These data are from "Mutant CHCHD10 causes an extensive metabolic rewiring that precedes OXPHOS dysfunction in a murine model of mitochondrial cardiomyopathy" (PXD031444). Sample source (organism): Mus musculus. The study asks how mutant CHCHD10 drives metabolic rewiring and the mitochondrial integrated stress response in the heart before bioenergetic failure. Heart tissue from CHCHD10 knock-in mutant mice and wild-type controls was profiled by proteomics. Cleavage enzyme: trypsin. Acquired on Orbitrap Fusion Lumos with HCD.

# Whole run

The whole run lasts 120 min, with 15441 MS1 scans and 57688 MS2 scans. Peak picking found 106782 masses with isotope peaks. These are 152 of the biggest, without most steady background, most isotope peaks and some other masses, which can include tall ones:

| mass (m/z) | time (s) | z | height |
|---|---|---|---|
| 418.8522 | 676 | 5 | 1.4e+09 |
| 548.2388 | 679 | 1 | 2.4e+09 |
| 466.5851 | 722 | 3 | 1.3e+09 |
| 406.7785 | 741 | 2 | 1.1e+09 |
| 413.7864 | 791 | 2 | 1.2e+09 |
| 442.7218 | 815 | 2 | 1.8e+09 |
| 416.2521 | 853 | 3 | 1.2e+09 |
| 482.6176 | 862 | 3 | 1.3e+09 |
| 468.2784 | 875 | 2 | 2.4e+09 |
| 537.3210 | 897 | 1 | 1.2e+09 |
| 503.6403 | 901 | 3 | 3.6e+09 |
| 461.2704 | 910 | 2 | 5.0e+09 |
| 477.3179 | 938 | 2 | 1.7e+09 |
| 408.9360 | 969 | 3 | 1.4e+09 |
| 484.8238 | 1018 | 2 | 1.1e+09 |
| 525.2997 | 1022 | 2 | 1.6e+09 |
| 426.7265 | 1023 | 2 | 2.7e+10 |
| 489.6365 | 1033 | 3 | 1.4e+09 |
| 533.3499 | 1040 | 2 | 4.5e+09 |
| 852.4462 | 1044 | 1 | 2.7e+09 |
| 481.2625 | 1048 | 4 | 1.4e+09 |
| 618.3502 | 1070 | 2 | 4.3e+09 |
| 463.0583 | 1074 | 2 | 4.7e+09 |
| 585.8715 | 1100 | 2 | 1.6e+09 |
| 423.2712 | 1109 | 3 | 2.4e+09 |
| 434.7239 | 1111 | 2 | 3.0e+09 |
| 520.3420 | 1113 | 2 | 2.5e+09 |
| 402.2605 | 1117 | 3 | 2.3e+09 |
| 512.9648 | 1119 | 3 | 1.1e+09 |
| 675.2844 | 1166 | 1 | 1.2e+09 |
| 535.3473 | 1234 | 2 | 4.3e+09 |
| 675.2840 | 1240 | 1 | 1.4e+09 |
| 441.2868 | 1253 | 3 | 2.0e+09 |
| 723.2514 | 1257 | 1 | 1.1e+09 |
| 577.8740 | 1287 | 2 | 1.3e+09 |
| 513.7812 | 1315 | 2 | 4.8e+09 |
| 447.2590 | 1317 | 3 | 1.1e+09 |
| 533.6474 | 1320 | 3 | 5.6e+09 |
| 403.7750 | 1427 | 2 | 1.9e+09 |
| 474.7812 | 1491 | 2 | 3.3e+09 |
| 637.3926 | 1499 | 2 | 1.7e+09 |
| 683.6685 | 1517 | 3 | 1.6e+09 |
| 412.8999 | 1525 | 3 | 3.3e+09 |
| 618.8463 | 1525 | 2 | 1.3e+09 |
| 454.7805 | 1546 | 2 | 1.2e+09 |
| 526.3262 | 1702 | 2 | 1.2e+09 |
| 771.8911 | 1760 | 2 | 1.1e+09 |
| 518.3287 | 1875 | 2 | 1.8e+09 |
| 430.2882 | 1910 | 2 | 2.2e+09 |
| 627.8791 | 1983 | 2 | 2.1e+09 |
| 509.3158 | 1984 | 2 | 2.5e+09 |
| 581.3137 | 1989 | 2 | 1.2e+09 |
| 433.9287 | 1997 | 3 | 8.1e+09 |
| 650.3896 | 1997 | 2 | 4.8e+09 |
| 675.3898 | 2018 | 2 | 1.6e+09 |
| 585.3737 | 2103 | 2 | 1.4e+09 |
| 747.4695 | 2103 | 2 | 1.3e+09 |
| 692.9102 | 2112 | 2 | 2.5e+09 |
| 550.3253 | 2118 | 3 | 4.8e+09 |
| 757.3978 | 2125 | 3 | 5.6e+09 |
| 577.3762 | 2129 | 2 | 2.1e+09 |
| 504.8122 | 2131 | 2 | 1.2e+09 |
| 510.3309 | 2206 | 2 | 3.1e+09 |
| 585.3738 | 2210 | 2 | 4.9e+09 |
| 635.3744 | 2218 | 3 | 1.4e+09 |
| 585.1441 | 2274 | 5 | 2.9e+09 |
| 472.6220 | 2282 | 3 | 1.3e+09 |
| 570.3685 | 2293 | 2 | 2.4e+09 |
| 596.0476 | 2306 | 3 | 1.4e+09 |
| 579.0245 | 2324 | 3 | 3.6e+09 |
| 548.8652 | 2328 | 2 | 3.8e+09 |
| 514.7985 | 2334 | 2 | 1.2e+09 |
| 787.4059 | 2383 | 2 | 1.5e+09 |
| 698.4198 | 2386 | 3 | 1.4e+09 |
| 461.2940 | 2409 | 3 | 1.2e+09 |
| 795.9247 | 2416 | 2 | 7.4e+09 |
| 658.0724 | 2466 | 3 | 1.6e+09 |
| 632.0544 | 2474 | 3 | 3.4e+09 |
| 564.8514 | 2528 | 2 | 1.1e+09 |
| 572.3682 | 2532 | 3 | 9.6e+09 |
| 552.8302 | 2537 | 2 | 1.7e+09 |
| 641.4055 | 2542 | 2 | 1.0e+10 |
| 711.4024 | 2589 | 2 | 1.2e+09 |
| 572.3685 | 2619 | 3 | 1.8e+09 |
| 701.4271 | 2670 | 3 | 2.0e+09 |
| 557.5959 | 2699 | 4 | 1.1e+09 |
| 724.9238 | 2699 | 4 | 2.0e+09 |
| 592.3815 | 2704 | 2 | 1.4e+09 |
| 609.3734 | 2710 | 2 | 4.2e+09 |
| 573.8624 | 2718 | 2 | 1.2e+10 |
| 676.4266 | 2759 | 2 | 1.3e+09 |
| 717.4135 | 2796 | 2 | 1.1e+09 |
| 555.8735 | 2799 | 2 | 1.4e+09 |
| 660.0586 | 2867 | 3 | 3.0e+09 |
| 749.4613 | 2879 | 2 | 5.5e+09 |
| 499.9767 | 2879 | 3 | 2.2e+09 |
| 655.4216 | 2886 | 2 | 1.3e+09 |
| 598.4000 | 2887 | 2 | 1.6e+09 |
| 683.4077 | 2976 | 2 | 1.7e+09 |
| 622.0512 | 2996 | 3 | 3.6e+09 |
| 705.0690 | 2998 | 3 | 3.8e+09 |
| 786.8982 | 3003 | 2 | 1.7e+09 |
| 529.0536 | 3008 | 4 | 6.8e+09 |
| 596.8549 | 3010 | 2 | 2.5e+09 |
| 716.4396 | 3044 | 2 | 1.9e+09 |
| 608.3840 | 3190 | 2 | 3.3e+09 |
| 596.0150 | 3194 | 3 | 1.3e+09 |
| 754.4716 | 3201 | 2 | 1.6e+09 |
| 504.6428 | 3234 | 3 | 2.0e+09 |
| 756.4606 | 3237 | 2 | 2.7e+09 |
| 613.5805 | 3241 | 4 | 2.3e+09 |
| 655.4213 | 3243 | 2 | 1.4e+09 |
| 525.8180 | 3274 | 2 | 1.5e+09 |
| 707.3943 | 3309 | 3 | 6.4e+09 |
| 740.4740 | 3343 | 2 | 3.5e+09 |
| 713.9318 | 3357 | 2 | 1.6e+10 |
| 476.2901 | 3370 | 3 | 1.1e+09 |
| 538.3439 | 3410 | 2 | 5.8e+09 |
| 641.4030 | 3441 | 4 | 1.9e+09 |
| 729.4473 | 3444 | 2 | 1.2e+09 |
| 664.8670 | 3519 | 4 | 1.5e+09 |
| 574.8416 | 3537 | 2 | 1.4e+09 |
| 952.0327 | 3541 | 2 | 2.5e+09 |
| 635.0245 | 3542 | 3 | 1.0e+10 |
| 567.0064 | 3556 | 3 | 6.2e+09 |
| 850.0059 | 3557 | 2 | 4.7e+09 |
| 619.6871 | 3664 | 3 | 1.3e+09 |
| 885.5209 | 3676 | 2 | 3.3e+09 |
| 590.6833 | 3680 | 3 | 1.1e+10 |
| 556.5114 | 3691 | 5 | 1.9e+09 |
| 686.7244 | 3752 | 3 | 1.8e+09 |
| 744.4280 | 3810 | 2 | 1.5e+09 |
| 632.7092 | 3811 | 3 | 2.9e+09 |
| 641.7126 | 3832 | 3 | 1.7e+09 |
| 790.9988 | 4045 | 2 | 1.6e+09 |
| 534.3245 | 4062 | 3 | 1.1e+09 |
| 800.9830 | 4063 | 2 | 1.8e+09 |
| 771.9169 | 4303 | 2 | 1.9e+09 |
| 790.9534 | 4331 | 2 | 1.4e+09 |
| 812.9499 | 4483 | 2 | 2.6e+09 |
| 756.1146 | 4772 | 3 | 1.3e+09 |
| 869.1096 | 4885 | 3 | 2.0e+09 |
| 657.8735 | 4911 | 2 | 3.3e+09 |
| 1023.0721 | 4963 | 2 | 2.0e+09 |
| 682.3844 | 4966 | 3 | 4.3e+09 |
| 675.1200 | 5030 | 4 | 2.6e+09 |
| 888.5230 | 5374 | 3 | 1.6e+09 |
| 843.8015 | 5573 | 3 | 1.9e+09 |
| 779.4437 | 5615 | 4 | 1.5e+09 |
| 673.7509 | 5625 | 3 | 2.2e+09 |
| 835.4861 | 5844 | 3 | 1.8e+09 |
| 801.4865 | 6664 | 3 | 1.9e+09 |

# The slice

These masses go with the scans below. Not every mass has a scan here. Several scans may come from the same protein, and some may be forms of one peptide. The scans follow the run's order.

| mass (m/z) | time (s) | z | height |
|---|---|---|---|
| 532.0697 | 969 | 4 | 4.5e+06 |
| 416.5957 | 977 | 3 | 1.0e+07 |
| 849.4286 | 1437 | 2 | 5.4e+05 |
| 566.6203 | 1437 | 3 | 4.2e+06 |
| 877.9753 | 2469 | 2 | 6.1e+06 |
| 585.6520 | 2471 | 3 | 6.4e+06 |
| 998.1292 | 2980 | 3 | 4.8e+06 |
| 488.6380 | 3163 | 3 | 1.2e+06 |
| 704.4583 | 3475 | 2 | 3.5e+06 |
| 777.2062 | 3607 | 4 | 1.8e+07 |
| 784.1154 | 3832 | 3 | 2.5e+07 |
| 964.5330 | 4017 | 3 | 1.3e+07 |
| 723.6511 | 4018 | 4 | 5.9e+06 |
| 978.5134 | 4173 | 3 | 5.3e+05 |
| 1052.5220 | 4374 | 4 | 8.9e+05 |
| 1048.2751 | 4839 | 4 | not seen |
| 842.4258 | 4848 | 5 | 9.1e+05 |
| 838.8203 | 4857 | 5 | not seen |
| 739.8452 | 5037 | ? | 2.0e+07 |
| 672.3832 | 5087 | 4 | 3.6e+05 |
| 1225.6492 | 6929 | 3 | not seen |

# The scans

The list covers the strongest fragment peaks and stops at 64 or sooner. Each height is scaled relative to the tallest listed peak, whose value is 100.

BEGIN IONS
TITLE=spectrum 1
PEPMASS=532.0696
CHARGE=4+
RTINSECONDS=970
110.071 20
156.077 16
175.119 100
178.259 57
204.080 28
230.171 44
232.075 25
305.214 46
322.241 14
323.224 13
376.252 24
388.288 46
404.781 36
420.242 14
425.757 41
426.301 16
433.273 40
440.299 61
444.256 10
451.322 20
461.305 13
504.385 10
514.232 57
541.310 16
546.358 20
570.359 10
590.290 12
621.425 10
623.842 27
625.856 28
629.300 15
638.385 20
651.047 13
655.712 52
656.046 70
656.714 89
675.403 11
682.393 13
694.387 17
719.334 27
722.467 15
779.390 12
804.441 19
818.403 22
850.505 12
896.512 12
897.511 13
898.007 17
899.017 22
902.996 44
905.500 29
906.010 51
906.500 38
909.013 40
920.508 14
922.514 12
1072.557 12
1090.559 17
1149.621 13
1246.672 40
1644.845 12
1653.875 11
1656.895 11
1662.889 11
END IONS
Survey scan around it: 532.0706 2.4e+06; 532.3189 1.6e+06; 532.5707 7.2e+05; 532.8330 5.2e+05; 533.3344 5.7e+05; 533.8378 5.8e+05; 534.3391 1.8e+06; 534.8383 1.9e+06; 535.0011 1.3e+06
Suggested sequence: [+304.2071]-AK[+304.2071]APPSDK[+304.2071]QDR (high)
Ions assigned: 175.119: y(1) +R, 850.505: y(4) +K[+304.2071]QD, 425.757: y(4)++, 1149.621: y(7) +PSD, 1246.672: y(8) +P, 623.842: y(8)++, 376.252: b(1) +[+304.2071]-A, 404.781: b(2)++ +K[+304.2071], 440.299: b(3)++ +A, 638.385: b(7)++, 651.047: b(10)+++ +K[+304.2071]QD, 305.214: cleaved tag

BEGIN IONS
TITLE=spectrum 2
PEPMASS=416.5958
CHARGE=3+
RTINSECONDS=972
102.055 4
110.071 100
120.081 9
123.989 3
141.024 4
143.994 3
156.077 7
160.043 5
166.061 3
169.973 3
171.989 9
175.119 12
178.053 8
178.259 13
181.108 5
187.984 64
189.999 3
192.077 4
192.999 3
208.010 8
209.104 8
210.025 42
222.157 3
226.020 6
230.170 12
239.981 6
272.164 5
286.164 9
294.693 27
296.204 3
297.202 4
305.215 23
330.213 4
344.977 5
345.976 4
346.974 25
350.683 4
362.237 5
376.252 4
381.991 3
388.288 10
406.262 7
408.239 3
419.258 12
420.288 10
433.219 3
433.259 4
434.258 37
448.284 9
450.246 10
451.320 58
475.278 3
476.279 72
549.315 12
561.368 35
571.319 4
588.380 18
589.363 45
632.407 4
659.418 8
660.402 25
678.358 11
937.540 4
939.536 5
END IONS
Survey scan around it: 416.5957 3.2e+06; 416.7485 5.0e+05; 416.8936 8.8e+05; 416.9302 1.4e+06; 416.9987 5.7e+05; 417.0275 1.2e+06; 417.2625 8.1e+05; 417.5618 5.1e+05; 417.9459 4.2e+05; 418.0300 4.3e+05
Suggested sequence: [+304.2071]-GGGIAHK[+304.2071] (medium)
Ions assigned: 451.320: y(1) +K[+304.2071], 588.380: y(2) +H, 294.693: y(2)++, 659.418: y(3) +A, 330.213: y(3)++, 362.237: b(1) +[+304.2071]-G, 419.258: b(2) +G, 476.279: b(3) +G, 589.363: b(4) +I, 660.402: b(5) +A, 448.284: a(3), 561.368: a(4), 632.407: a(5), 181.108: int. AH-CO, 209.104: int. AH, 110.071: imm. H, 305.215: cleaved tag

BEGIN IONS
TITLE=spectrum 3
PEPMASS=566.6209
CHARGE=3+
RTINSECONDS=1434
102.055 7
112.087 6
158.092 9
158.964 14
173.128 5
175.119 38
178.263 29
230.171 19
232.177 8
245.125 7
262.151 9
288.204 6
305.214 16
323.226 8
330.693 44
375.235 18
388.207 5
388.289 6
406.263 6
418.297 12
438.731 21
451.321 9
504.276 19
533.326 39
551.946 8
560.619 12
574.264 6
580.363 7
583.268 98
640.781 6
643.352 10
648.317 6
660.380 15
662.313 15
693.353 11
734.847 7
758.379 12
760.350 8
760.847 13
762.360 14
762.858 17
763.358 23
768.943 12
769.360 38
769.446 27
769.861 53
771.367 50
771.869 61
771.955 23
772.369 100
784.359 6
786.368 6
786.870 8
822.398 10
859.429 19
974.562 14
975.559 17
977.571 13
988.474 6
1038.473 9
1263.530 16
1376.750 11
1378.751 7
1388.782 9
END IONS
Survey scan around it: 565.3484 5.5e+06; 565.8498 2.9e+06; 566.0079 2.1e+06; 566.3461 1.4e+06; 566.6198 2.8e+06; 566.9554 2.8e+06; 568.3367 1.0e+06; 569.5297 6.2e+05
Suggested sequence: [+304.2071]-LDC[+57.0215]ETDREISR (high)
Ions assigned: 175.119: y(1) +R, 262.151: y(2) +S, 375.235: y(3) +I, 504.276: y(4) +E, 660.380: y(5) +R, 330.693: y(5)++, 388.207: y(6)++ +D, 438.731: y(7)++ +T, 583.268: y(9)++ +C[+57.0215]E, 640.781: y(10)++ +D, 418.297: b(1) +[+304.2071]-L, 533.326: b(2) +D, 693.353: b(3) +C[+57.0215], 822.398: b(4) +E, 1038.473: b(6) +TD, 662.313: b(8)++ +RE, 158.092: y(1)-NH3, 245.125: y(2)-NH3, 643.352: y(5)-NH3, 758.379: y(6)-NH3, 859.429: y(7)-NH3, 988.474: y(8)-NH3, 574.264: y(9)-H2O++, 1263.530: y(10)-NH3, 560.619: parent-H2O+++, 102.055: imm. E, 112.087: imm. R-NH3, 305.214: cleaved tag

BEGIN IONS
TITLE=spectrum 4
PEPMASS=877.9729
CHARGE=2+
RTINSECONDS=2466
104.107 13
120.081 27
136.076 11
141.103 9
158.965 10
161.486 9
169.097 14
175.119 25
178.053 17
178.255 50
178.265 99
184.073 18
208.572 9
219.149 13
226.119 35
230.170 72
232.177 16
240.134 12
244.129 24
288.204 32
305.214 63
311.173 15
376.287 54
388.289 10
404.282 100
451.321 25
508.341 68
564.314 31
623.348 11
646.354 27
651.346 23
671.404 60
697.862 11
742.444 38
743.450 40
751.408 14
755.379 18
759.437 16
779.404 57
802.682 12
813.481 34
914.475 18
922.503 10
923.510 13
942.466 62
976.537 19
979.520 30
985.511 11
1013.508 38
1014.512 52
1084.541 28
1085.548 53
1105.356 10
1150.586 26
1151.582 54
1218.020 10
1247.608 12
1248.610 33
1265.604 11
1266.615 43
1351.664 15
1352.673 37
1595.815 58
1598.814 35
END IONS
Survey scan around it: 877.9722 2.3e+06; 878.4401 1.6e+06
Suggested sequence: [+304.2071]-VC[+57.0215]SQYAAYGK[+304.2071] (high)
Ions assigned: 451.321: y(1) +K[+304.2071], 508.341: y(2) +G, 671.404: y(3) +Y, 742.444: y(4) +A, 813.481: y(5) +A, 976.537: y(6) +Y, 1351.664: y(9) +C[+57.0215]SQ, 404.282: b(1) +[+304.2071]-V, 564.314: b(2) +C[+57.0215], 651.346: b(3) +S, 779.404: b(4) +Q, 942.466: b(5) +Y, 1013.508: b(6) +A, 1084.541: b(7) +A, 1247.608: b(8) +Y, 376.287: a(1), 623.348: a(3), 751.408: a(4), 914.475: a(5), 985.511: a(6), 136.076: imm. Y, 305.214: cleaved tag

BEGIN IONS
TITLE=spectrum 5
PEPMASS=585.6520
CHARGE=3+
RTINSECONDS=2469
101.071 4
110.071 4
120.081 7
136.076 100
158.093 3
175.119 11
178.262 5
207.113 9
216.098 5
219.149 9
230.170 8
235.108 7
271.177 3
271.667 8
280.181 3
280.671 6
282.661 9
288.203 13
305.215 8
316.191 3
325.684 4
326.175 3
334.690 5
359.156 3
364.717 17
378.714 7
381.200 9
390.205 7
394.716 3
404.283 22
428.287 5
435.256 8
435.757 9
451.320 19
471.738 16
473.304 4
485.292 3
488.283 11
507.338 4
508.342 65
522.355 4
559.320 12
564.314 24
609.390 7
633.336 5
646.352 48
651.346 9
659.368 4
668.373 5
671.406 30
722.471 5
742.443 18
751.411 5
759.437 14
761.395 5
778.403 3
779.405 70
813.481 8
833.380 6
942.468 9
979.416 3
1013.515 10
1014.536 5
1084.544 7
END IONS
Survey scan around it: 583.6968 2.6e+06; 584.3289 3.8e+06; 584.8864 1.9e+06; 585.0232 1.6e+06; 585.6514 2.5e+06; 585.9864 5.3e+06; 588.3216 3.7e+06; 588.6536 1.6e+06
The same neutral mass as scan 4, at another charge and at about the same time. Recurring here: that scan's b(4), b(5), b(7), y(1), y(2), y(3), y(4) and y(5).
Suggested sequence: [+304.2071]-VC[+57.0215]SQYAAYGK[+304.2071] (high)
Ions assigned: 451.320: y(1) +K[+304.2071], 508.342: y(2) +G, 671.406: y(3) +Y, 742.443: y(4) +A, 813.481: y(5) +A, 404.283: b(1) +[+304.2071]-V, 564.314: b(2) +C[+57.0215], 651.346: b(3) +S, 779.405: b(4) +Q, 942.468: b(5) +Y, 1084.544: b(7) +AA, 633.336: b(3)-H2O, 761.395: b(4)-H2O, 751.411: a(4), 207.113: int. YA-CO, 216.098: int. SQ, 235.108: int. YA, 101.071: imm. Q, 136.076: imm. Y, 305.215: cleaved tag

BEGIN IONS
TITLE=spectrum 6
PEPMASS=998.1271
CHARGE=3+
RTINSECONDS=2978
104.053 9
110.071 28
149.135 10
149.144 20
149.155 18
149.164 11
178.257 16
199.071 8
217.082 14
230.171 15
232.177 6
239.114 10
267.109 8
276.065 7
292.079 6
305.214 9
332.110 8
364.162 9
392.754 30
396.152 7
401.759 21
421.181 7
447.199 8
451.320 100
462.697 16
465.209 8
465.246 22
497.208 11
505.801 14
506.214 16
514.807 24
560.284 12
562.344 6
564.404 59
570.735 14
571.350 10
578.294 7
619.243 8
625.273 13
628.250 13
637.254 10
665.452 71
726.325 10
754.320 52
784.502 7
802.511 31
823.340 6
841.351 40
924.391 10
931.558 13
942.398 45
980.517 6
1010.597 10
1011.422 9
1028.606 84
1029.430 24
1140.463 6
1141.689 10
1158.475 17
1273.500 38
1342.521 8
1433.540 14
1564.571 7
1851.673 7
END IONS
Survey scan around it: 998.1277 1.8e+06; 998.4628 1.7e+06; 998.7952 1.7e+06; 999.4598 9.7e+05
Suggested sequence: [+304.2071]-C[+57.0215]C[+57.0215]ESTSEDC[+57.0215]MASELPEHTIK[+304.2071] (high)
Ions assigned: 451.320: y(1) +K[+304.2071], 564.404: y(2) +I, 665.452: y(3) +T, 802.511: y(4) +H, 401.759: y(4)++, 931.558: y(5) +E, 1028.606: y(6) +P, 514.807: y(6)++, 1141.689: y(7) +L, 571.350: y(7)++, 465.246: b(1) +[+304.2071]-C[+57.0215], 625.273: b(2) +C[+57.0215], 754.320: b(3) +E, 841.351: b(4) +S, 942.398: b(5) +T, 1029.430: b(6) +S, 1158.475: b(7) +E, 1273.500: b(8) +D, 1433.540: b(9) +C[+57.0215], 1564.571: b(10) +M, 1851.673: b(13) +ASE, 784.502: y(4)-H2O, 392.754: y(4)-H2O++, 1010.597: y(6)-H2O, 505.801: y(6)-H2O++, 562.344: y(7)-H2O++, 823.340: b(4)-H2O, 924.391: b(5)-H2O, 1011.422: b(6)-H2O, 1140.463: b(7)-H2O, 726.325: a(3), 199.071: int. ES-H2O, 217.082: int. ES, 239.114: int. HT, 267.109: int. EH, 276.065: int. DC[+57.0215], 292.079: int. C[+57.0215]M, 332.110: int. SED, 364.162: int. PEH, 465.209: int. PEHT, 578.294: int. PEHTI, 104.053: imm. M, 110.071: imm. H, 305.214: cleaved tag

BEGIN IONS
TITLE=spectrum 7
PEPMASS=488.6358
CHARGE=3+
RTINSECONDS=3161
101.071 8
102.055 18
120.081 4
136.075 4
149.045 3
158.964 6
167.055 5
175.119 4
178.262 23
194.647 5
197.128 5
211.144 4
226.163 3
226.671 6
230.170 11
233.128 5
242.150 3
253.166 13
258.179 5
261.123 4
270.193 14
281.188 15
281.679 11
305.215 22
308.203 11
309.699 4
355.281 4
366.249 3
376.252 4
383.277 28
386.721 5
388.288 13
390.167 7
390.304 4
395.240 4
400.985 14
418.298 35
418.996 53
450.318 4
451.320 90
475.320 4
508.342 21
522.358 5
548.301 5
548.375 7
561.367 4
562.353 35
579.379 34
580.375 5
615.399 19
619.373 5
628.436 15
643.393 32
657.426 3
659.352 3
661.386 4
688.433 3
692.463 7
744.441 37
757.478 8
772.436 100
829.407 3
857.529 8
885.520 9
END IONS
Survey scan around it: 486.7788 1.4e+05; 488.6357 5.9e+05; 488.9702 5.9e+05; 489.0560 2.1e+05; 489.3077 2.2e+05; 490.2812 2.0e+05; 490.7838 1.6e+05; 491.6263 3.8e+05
Suggested sequence: IRLPYELQK[+304.2071] (high)
Ions assigned: 451.320: y(1) +K[+304.2071], 226.163: y(1)++, 579.379: y(2) +Q, 692.463: y(3) +L, 270.193: b(2) +IR, 383.277: b(3) +L, 643.393: b(5) +PY, 772.436: b(6) +E, 386.721: b(6)++, 885.520: b(7) +L, 561.367: y(2)-H2O, 562.353: y(2)-NH3, 281.679: y(2)-NH3++, 253.166: b(2)-NH3, 366.249: b(3)-NH3, 355.281: a(3), 615.399: a(5), 744.441: a(6), 857.529: a(7), 211.144: int. LP, 233.128: int. PY-CO, 242.150: int. LQ, 261.123: int. PY, 390.167: int. PYE, 101.071: imm. Q, 102.055: imm. E, 136.075: imm. Y, 305.215: cleaved tag

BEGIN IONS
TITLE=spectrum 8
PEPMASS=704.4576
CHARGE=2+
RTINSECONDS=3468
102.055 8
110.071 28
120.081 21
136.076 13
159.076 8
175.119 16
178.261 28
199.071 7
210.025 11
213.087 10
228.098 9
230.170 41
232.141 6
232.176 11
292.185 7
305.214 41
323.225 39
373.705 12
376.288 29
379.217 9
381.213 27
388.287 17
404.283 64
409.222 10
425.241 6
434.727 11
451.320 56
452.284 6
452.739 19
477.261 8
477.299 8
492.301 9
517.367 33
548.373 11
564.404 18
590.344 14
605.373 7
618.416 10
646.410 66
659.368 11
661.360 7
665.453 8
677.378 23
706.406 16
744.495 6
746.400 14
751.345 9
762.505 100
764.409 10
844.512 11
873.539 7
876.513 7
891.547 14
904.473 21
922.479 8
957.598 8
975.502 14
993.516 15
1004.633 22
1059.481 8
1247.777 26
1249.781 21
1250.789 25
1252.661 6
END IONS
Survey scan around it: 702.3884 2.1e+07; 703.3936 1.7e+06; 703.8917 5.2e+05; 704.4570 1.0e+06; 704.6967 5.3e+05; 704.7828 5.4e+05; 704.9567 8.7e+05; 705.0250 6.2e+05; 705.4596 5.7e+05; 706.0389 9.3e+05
Suggested sequence: [+304.2071]-VLEPTLK[+304.2071] (high)
Ions assigned: 451.320: y(1) +K[+304.2071], 564.404: y(2) +L, 665.453: y(3) +T, 762.505: y(4) +P, 891.547: y(5) +E, 1004.633: y(6) +L, 404.283: b(1) +[+304.2071]-V, 517.367: b(2) +L, 646.410: b(3) +E, 844.512: b(5) +PT, 957.598: b(6) +L, 744.495: y(4)-H2O, 873.539: y(5)-H2O, 376.288: a(1), 618.416: a(3), 102.055: imm. E, 305.214: cleaved tag

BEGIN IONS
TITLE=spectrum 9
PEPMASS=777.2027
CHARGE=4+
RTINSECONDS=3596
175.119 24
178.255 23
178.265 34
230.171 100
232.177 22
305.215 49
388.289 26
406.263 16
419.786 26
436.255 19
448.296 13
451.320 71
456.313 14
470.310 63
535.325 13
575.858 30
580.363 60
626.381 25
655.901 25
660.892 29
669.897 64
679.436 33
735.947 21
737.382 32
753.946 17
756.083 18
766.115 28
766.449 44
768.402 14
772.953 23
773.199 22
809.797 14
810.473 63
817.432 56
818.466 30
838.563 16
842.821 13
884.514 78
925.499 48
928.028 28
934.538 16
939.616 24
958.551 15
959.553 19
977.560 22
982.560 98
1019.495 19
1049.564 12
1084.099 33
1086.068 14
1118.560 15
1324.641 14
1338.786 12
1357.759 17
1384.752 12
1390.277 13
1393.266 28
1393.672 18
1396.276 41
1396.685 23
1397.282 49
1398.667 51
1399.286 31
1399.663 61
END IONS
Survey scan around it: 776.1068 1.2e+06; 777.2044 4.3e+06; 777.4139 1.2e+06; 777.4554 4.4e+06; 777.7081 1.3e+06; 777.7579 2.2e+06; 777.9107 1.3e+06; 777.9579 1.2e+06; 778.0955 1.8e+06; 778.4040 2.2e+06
Suggested sequence: [+304.2071]-TK[+304.2071]TPNTSPAELK[+304.2071]DMVEK[+304.2071] (high)
Ions assigned: 451.320: y(1) +K[+304.2071], 580.363: y(2) +E, 679.436: y(3) +V, 810.473: y(4) +M, 925.499: y(5) +D, 735.947: y(7)++ +LK[+304.2071], 884.514: y(10)++ +PAE, 928.028: y(11)++ +S, 1084.099: y(14)++ +PNT, 406.263: b(1) +[+304.2071]-T, 838.563: b(2) +K[+304.2071], 419.786: b(2)++, 939.616: b(3) +T, 470.310: b(3)++, 575.858: b(5)++ +PN, 626.381: b(6)++ +T, 1338.786: b(7) +S, 669.897: b(7)++, 753.946: b(9)++ +PA, 818.466: b(10)++ +E, 766.115: b(13)+++ +LK[+304.2071]D, 809.797: b(14)+++ +M, 842.821: b(15)+++ +V, 660.892: b(7)-H2O++, 772.953: parent-NH3++++, 958.551: int. PAELK[+304.2071]D, 305.215: cleaved tag, 766.449: b(13)+++ iso1, 773.199: parent-NH3++++ iso1

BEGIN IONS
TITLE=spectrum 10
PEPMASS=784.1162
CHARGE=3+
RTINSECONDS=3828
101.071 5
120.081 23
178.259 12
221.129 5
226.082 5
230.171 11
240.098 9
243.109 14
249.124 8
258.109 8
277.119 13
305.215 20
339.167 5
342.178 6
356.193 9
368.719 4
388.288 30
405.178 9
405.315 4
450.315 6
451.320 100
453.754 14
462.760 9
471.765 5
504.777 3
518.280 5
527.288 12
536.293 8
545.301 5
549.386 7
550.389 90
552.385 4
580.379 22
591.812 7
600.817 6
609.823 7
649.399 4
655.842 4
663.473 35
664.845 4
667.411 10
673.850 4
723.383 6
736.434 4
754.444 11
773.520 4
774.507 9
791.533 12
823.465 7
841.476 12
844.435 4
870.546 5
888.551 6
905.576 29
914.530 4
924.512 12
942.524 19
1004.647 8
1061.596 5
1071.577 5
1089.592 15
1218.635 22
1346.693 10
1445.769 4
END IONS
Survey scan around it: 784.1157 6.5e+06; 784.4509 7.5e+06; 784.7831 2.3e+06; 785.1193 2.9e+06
Suggested sequence: K[+304.2071]FSSSTFEQVNQLVK[+304.2071] (fairly high); else [+304.2071]-KFSSSTFEQVNQLVK[+304.2071] (very low)
The fragments leave the site open.
Ions assigned for the leading candidate: 451.320: y(1) +K[+304.2071], 550.389: y(2) +V, 663.473: y(3) +L, 791.533: y(4) +Q, 905.576: y(5) +N, 1004.647: y(6) +V, 580.379: b(2) +K[+304.2071]F, 667.411: b(3) +S, 754.444: b(4) +S, 841.476: b(5) +S, 942.524: b(6) +T, 471.765: b(6)++, 1089.592: b(7) +F, 545.301: b(7)++, 1218.635: b(8) +E, 609.823: b(8)++, 1346.693: b(9) +Q, 673.850: b(9)++, 1445.769: b(10) +V, 723.383: b(10)++, 844.435: b(12)++ +NQ, 773.520: y(4)-H2O, 774.507: y(4)-NH3, 888.551: y(5)-NH3, 649.399: b(3)-H2O, 736.434: b(4)-H2O, 368.719: b(4)-H2O++, 823.465: b(5)-H2O, 924.512: b(6)-H2O, 462.760: b(6)-H2O++, 1071.577: b(7)-H2O, 536.293: b(7)-H2O++, 600.817: b(8)-H2O++, 664.845: b(9)-H2O++, 405.315: a(1), 552.385: a(2), 914.530: a(6), 1061.596: a(7), 221.129: int. TF-CO, 240.098: int. EQ-H2O, 243.109: int. NQ, 249.124: int. TF, 258.109: int. EQ, 277.119: int. FE, 342.178: int. QVN, 356.193: int. NQL, 405.178: int. FEQ, 101.071: imm. Q, 120.081: imm. F, 305.215: cleaved tag

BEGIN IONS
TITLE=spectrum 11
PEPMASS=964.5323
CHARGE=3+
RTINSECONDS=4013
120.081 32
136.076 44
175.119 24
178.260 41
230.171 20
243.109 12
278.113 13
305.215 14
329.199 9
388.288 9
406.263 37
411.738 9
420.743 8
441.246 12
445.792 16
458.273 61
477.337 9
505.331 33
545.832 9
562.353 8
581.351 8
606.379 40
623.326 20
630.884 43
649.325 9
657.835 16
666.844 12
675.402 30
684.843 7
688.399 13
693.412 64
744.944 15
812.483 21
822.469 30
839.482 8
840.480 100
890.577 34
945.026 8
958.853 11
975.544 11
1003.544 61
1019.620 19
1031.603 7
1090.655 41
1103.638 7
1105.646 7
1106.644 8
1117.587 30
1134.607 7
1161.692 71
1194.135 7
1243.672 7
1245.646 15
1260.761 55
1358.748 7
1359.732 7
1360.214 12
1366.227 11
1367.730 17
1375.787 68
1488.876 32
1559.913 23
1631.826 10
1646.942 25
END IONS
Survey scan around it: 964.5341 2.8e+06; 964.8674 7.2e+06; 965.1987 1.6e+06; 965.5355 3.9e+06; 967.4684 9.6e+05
Suggested sequence: [+304.2071]-TVTSFYNQSAIDVAAEK[+304.2071]PSVR (high)
Ions assigned: 175.119: y(1) +R, 458.273: y(4) +PSV, 890.577: y(5) +K[+304.2071], 445.792: y(5)++, 1019.620: y(6) +E, 1090.655: y(7) +A, 545.832: y(7)++, 1161.692: y(8) +A, 581.351: y(8)++, 1260.761: y(9) +V, 630.884: y(9)++, 1375.787: y(10) +D, 688.399: y(10)++, 1488.876: y(11) +I, 744.944: y(11)++, 1559.913: y(12) +A, 1646.942: y(13) +S, 945.026: y(15)++ +NQ, 1194.135: y(19)++, 1243.672: y(20)++ +V, 406.263: b(1) +[+304.2071]-T, 505.331: b(2) +V, 606.379: b(3) +T, 693.412: b(4) +S, 840.480: b(5) +F, 1003.544: b(6) +Y, 1117.587: b(7) +N, 1245.646: b(8) +Q, 1631.826: b(12), 441.246: y(4)-NH3, 1134.607: y(18)-H2O++, 675.402: b(4)-H2O, 822.469: b(5)-H2O, 477.337: a(2), 812.483: a(5), 975.544: a(6), 958.853: parent-NH3+++, 243.109: int. NQ, 278.113: int. YN, 562.353: int. EK[+304.2071], 120.081: imm. F, 136.076: imm. Y, 305.215: cleaved tag

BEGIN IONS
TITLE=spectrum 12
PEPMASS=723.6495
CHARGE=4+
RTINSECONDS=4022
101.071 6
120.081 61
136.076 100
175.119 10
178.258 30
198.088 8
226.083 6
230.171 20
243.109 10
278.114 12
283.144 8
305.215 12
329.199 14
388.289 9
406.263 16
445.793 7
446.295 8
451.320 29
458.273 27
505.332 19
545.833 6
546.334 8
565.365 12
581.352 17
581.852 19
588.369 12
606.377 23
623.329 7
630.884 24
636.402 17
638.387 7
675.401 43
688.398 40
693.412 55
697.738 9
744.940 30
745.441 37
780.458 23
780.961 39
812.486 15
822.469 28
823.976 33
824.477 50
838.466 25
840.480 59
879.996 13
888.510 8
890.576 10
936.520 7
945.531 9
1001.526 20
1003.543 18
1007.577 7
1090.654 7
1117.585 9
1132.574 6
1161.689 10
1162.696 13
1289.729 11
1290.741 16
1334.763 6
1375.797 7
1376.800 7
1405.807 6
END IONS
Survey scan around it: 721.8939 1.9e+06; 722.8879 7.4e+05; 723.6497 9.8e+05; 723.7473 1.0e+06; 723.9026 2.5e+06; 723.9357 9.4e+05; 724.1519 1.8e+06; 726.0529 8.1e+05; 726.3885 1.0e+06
Same neutral mass as scan 11, in a different charge state and at about the same time. The peaks in common include scan 11's y(7), y(7)++, y(8), y(8)++, y(9)++, y(10), y(10)++ and y(11)++.
Suggested sequence: [+304.2071]-TVTSFYNQSAIDVAAEK[+304.2071]PSVR (high)
Ions assigned: 175.119: y(1) +R, 458.273: y(4) +PSV, 890.576: y(5) +K[+304.2071], 445.793: y(5)++, 1090.654: y(7) +AE, 545.833: y(7)++, 1161.689: y(8) +A, 581.352: y(8)++, 630.884: y(9)++ +V, 1375.797: y(10) +D, 688.398: y(10)++, 744.940: y(11)++ +I, 780.458: y(12)++ +A, 823.976: y(13)++ +S, 406.263: b(1) +[+304.2071]-T, 505.332: b(2) +V, 606.377: b(3) +T, 693.412: b(4) +S, 840.480: b(5) +F, 1003.543: b(6) +Y, 1117.585: b(7) +N, 936.520: y(15)-NH3++, 588.369: b(3)-H2O, 675.401: b(4)-H2O, 822.469: b(5)-H2O, 812.486: a(5), 243.109: int. NQ, 278.114: int. YN, 101.071: imm. Q, 120.081: imm. F, 136.076: imm. Y, 305.215: cleaved tag, 446.295: y(5)++ iso1, 546.334: y(7)++ iso1, 581.852: y(8)++ iso1, 745.441: y(11)++ iso1, 780.961: y(12)++ iso1, 824.477: y(13)++ iso1, 1162.696: y(8) iso1, 1376.800: y(10) iso1

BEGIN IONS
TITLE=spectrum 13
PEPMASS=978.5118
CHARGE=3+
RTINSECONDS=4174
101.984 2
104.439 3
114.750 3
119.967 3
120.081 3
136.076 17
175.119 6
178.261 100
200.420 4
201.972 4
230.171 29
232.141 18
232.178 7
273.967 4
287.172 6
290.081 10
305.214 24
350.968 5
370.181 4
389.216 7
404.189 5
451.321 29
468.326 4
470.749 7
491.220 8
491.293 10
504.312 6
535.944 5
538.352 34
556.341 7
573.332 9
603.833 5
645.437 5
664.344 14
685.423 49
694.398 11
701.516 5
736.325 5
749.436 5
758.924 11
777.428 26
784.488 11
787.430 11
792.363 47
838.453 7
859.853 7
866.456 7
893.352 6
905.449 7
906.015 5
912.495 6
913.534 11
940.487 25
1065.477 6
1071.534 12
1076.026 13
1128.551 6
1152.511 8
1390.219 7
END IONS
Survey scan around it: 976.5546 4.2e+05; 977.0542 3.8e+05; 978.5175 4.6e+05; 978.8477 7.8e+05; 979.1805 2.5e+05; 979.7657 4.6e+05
Suggested sequence: [+304.2071]-WK[+304.2071]TSFEEGTGEC[+57.0215]EVFSK[+304.2071] (high)
Ions assigned: 451.321: y(1) +K[+304.2071], 538.352: y(2) +S, 685.423: y(3) +F, 784.488: y(4) +V, 913.534: y(5) +E, 491.293: b(1) +[+304.2071]-W, 556.341: b(4)++ +K[+304.2071]TS, 694.398: b(6)++ +FE, 758.924: b(7)++ +E, 787.430: b(8)++ +G, 866.456: b(10)++ +TG, 504.312: b(3)-NH3++, 120.081: imm. F, 305.214: cleaved tag

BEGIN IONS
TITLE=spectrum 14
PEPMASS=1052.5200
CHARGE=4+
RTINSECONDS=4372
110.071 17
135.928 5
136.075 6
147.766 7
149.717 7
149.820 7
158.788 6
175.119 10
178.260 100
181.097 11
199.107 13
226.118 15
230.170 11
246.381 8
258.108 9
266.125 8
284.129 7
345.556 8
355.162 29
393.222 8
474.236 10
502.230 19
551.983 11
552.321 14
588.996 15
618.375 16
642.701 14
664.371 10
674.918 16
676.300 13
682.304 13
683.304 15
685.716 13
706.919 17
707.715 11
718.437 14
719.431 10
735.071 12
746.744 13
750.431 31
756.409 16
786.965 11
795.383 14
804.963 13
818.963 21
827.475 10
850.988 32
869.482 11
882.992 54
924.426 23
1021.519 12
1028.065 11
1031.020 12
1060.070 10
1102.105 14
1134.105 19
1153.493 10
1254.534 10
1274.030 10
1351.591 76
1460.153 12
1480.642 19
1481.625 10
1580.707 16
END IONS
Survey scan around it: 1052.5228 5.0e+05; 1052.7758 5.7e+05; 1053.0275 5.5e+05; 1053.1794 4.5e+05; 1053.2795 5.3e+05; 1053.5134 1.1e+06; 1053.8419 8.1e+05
Suggested sequence: [+304.2071]-K[+304.2071]LC[+57.0215]M[+15.9949]AALSHQPQEFPTYVEPTNDEIC[+57.0215]EAFR selected as M+1 (fairly high)
Ions assigned: 175.119: y(1) +R, 393.222: y(3) +AF, 682.304: y(5) +C[+57.0215]E, 795.383: y(6) +I, 924.426: y(7) +E, 1153.493: y(9) +ND, 1254.534: y(10) +T, 1351.591: y(11) +P, 676.300: y(11)++, 1480.642: y(12) +E, 706.919: b(7)++, 750.431: b(8)++ +S, 818.963: b(9)++ +H, 882.992: b(10)++ +Q, 588.996: b(10)+++, 1060.070: b(13)++ +PQE, 355.162: int. PQE, 502.230: int. PQEF, 110.071: imm. H, 136.075: imm. Y, 683.304: y(5) iso1

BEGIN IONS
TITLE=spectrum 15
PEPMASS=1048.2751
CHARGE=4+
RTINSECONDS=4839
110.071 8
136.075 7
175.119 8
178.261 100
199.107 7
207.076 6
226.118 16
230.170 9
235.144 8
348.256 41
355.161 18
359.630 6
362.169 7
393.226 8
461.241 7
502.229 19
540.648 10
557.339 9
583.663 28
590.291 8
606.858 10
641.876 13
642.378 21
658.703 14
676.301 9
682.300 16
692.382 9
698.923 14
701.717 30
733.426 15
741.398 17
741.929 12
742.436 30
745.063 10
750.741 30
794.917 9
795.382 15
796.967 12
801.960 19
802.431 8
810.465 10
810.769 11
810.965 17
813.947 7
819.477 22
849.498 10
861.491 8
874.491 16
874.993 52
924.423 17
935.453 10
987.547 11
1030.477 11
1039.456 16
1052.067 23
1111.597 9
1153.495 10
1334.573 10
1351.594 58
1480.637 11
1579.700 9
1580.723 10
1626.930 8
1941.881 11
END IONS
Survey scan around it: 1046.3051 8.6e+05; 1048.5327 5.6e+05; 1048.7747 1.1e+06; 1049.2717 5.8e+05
Suggested sequence: [+304.2071]-K[+304.2071]LC[+57.0215]MAALSHQPQEFPTYVEPTNDEIC[+57.0215]EAFR (high)
Ions assigned: 175.119: y(1) +R, 393.226: y(3) +AF, 682.300: y(5) +C[+57.0215]E, 795.382: y(6) +I, 924.423: y(7) +E, 1039.456: y(8) +D, 1153.495: y(9) +N, 1351.594: y(11) +PT, 676.301: y(11)++, 1480.637: y(12) +E, 1579.700: y(13) +V, 606.858: b(5)++, 642.378: b(6)++ +A, 698.923: b(7)++ +L, 742.436: b(8)++ +S, 810.965: b(9)++ +H, 874.993: b(10)++ +Q, 583.663: b(10)+++, 987.547: b(12)++ +PQ, 658.703: b(12)+++, 1052.067: b(13)++ +E, 701.717: b(13)+++, 750.741: b(14)+++ +F, 1334.573: y(11)-NH3, 733.426: b(8)-H2O++, 801.960: b(9)-H2O++, 199.107: int. PT, 226.118: int. QP, 355.161: int. PQE, 362.169: int. PTY, 461.241: int. PTYV, 502.229: int. PQEF, 110.071: imm. H, 136.075: imm. Y

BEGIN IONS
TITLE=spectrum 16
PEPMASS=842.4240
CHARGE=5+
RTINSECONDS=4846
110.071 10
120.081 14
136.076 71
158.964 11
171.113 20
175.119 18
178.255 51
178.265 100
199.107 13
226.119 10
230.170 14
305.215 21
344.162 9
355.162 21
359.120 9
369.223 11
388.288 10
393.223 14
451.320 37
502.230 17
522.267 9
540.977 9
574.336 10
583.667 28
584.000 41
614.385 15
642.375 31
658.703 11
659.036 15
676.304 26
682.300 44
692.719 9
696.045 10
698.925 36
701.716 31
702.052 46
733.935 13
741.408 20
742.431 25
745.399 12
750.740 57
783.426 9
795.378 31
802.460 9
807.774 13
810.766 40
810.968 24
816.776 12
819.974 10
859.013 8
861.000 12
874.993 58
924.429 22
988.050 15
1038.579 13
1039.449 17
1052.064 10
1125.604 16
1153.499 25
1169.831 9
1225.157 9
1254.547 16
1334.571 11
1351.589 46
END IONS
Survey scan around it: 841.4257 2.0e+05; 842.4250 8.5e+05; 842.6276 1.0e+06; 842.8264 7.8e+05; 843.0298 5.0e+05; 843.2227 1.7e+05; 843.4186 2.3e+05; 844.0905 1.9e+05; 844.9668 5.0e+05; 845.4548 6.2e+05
Suggested sequence: [+304.2071]-K[+304.2071]LC[+57.0215]MAALSHQPQEFP[+15.9949]TYVEPTNDEIC[+57.0215]EAFR selected as M+2 (fairly high)
Ions assigned: 175.119: y(1) +R, 393.223: y(3) +AF, 522.267: y(4) +E, 682.300: y(5) +C[+57.0215], 795.378: y(6) +I, 924.429: y(7) +E, 1039.449: y(8) +D, 1153.499: y(9) +N, 1254.547: y(10) +T, 1351.589: y(11) +P, 676.304: y(11)++, 642.375: b(6)++, 698.925: b(7)++ +L, 742.431: b(8)++ +S, 810.968: b(9)++ +H, 540.977: b(9)+++, 874.993: b(10)++ +Q, 583.667: b(10)+++, 658.703: b(12)+++ +PQ, 1052.064: b(13)++ +E, 701.716: b(13)+++, 1125.604: b(14)++ +F, 750.740: b(14)+++, 1334.571: y(11)-NH3, 733.935: b(8)-NH3++, 802.460: b(9)-NH3++, 171.113: int. PT-CO, 199.107: int. PT, 226.119: int. QP, 355.162: int. PQE, 359.120: int. NDE, 502.230: int. PQEF, 110.071: imm. H, 120.081: imm. F, 136.076: imm. Y, 305.215: cleaved tag, 584.000: b(10)+++ iso1, 659.036: b(12)+++ iso1, 702.052: b(13)+++ iso1

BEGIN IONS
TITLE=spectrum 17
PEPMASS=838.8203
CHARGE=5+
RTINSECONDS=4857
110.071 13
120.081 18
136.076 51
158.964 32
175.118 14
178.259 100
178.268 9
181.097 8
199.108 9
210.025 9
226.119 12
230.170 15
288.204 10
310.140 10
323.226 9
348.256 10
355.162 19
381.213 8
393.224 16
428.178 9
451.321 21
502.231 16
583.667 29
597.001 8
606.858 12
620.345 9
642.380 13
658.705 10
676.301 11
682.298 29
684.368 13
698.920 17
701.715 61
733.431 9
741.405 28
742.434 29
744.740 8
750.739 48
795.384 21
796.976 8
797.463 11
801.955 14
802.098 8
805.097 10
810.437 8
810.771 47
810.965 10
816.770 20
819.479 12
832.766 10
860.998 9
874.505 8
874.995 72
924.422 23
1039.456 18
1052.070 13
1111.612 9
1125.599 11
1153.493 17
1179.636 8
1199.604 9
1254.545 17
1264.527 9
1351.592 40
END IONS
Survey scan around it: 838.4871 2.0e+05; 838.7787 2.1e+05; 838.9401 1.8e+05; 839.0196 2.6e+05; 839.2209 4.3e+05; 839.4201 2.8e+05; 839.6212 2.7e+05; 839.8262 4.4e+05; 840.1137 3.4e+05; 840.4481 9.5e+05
The same neutral mass as scan 15, in a different charge state and at about the same time. Recurring here: that scan's y(3), y(5), y(6), y(7), y(8), y(9), y(11) and y(11)++.
Suggested sequence: [+304.2071]-K[+304.2071]LC[+57.0215]MAALSHQPQEFPTYVEPTNDEIC[+57.0215]EAFR (high)
Ions assigned: 175.118: y(1) +R, 393.224: y(3) +AF, 682.298: y(5) +C[+57.0215]E, 795.384: y(6) +I, 924.422: y(7) +E, 1039.456: y(8) +D, 1153.493: y(9) +N, 1254.545: y(10) +T, 1351.592: y(11) +P, 676.301: y(11)++, 606.858: b(5)++, 642.380: b(6)++ +A, 698.920: b(7)++ +L, 742.434: b(8)++ +S, 810.965: b(9)++ +H, 874.995: b(10)++ +Q, 583.667: b(10)+++, 658.705: b(12)+++ +PQ, 1052.070: b(13)++ +E, 701.715: b(13)+++, 1125.599: b(14)++ +F, 750.739: b(14)+++, 816.770: b(16)+++ +PT, 733.431: b(8)-H2O++, 801.955: b(9)-H2O++, 181.097: int. PT-H2O, 199.108: int. PT, 226.119: int. QP, 355.162: int. PQE, 428.178: int. PTND, 502.231: int. PQEF, 110.071: imm. H, 120.081: imm. F, 136.076: imm. Y

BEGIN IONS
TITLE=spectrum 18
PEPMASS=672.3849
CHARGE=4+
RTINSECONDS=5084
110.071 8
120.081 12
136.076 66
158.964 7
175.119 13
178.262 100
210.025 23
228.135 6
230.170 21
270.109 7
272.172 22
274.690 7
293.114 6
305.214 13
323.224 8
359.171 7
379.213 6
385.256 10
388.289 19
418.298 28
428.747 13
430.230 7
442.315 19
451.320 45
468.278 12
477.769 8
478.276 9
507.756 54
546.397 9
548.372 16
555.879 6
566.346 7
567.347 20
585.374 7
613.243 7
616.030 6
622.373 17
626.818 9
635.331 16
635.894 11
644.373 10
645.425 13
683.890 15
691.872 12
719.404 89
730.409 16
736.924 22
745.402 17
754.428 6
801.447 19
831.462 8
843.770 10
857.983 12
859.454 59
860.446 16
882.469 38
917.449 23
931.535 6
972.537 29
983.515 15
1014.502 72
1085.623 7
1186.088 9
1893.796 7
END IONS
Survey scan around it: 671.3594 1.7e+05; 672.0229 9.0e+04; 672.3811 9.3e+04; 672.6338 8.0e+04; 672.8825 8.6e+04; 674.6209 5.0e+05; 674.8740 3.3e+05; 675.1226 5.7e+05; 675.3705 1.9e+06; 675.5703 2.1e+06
Suggested sequence: [+304.2071]-YVYELLESDC[+57.0215]NLK[+304.2071]K[+304.2071] (fairly high)
Ions assigned: 451.320: y(1) +K[+304.2071], 442.315: y(2)++ +K[+304.2071], 555.879: y(4)++ +NL, 635.894: y(5)++ +C[+57.0215], 736.924: y(7)++ +SD, 801.447: y(8)++ +E, 857.983: y(9)++ +L, 468.278: b(1) +[+304.2071]-Y, 567.347: b(2) +V, 730.409: b(3) +Y, 859.454: b(4) +E, 972.537: b(5) +L, 1085.623: b(6) +L, 831.462: a(4), 136.076: imm. Y, 305.214: cleaved tag

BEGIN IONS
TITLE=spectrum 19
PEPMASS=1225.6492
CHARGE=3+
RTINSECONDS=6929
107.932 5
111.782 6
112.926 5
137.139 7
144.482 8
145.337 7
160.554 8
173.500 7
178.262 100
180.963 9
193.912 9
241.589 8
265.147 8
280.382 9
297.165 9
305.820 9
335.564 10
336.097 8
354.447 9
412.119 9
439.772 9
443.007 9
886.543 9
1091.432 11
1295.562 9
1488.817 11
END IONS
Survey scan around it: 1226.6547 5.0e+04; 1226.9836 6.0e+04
Suggested sequence: not identified

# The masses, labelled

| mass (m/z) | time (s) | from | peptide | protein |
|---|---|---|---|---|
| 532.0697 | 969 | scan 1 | [+304.2071]-AK[+304.2071]APPSDK[+304.2071]QDR | Hspa4l |
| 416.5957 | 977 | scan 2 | [+304.2071]-GGGIAHK[+304.2071] (uncertain) | Bckdk, if the peptide is right |
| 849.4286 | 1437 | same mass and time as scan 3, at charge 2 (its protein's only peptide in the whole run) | [+304.2071]-LDC[+57.0215]ETDREISR | Rab12 (rests on one peptide) |
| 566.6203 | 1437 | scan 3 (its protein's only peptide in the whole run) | [+304.2071]-LDC[+57.0215]ETDREISR | Rab12 (rests on one peptide) |
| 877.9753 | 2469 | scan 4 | [+304.2071]-VC[+57.0215]SQYAAYGK[+304.2071] | Gc |
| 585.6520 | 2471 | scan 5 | [+304.2071]-VC[+57.0215]SQYAAYGK[+304.2071] | Gc |
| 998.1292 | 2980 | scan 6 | [+304.2071]-C[+57.0215]C[+57.0215]ESTSEDC[+57.0215]MASELPEHTIK[+304.2071] | Gc |
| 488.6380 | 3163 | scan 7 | IRLPYELQK[+304.2071] | Hspa4l |
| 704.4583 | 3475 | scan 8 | [+304.2071]-VLEPTLK[+304.2071] | Gc |
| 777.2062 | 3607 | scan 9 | [+304.2071]-TK[+304.2071]TPNTSPAELK[+304.2071]DMVEK[+304.2071] | Gc |
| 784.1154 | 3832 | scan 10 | K[+304.2071]FSSSTFEQVNQLVK[+304.2071] (site uncertain) | Gc |
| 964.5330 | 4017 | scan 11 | [+304.2071]-TVTSFYNQSAIDVAAEK[+304.2071]PSVR | Bckdk |
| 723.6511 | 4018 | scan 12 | [+304.2071]-TVTSFYNQSAIDVAAEK[+304.2071]PSVR | Bckdk |
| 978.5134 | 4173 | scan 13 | [+304.2071]-WK[+304.2071]TSFEEGTGEC[+57.0215]EVFSK[+304.2071] | Hspa4l |
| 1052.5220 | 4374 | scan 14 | [+304.2071]-K[+304.2071]LC[+57.0215]M[+15.9949]AALSHQPQEFPTYVEPTNDEIC[+57.0215]EAFR selected as M+1 | Gc |
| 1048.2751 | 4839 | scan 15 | [+304.2071]-K[+304.2071]LC[+57.0215]MAALSHQPQEFPTYVEPTNDEIC[+57.0215]EAFR | Gc |
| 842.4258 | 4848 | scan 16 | [+304.2071]-K[+304.2071]LC[+57.0215]MAALSHQPQEFP[+15.9949]TYVEPTNDEIC[+57.0215]EAFR selected as M+2 | Gc |
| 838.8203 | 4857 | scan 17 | [+304.2071]-K[+304.2071]LC[+57.0215]MAALSHQPQEFPTYVEPTNDEIC[+57.0215]EAFR | Gc |
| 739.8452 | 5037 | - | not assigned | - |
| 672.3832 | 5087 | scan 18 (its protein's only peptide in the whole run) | [+304.2071]-YVYELLESDC[+57.0215]NLK[+304.2071]K[+304.2071] | Arb2a (rests on one peptide) |
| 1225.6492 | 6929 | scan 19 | not assigned | - |

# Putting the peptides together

- Scans 1, 7 and 13: 3 peptides of Heat shock 70 kDa protein 4L (Hspa4l, P48722). These scans cover residues 85-93, 406-422 and 557-567 of its 838 residues.
- Scans 4, 5, 6, 8, 9, 10, 14, 15, 16 and 17: 6 peptides of Vitamin D-binding protein (Gc, P21614). These scans cover residues 51-65, 120-149, 219-228, 265-284, 364-370 and 428-444 of its 476 residues.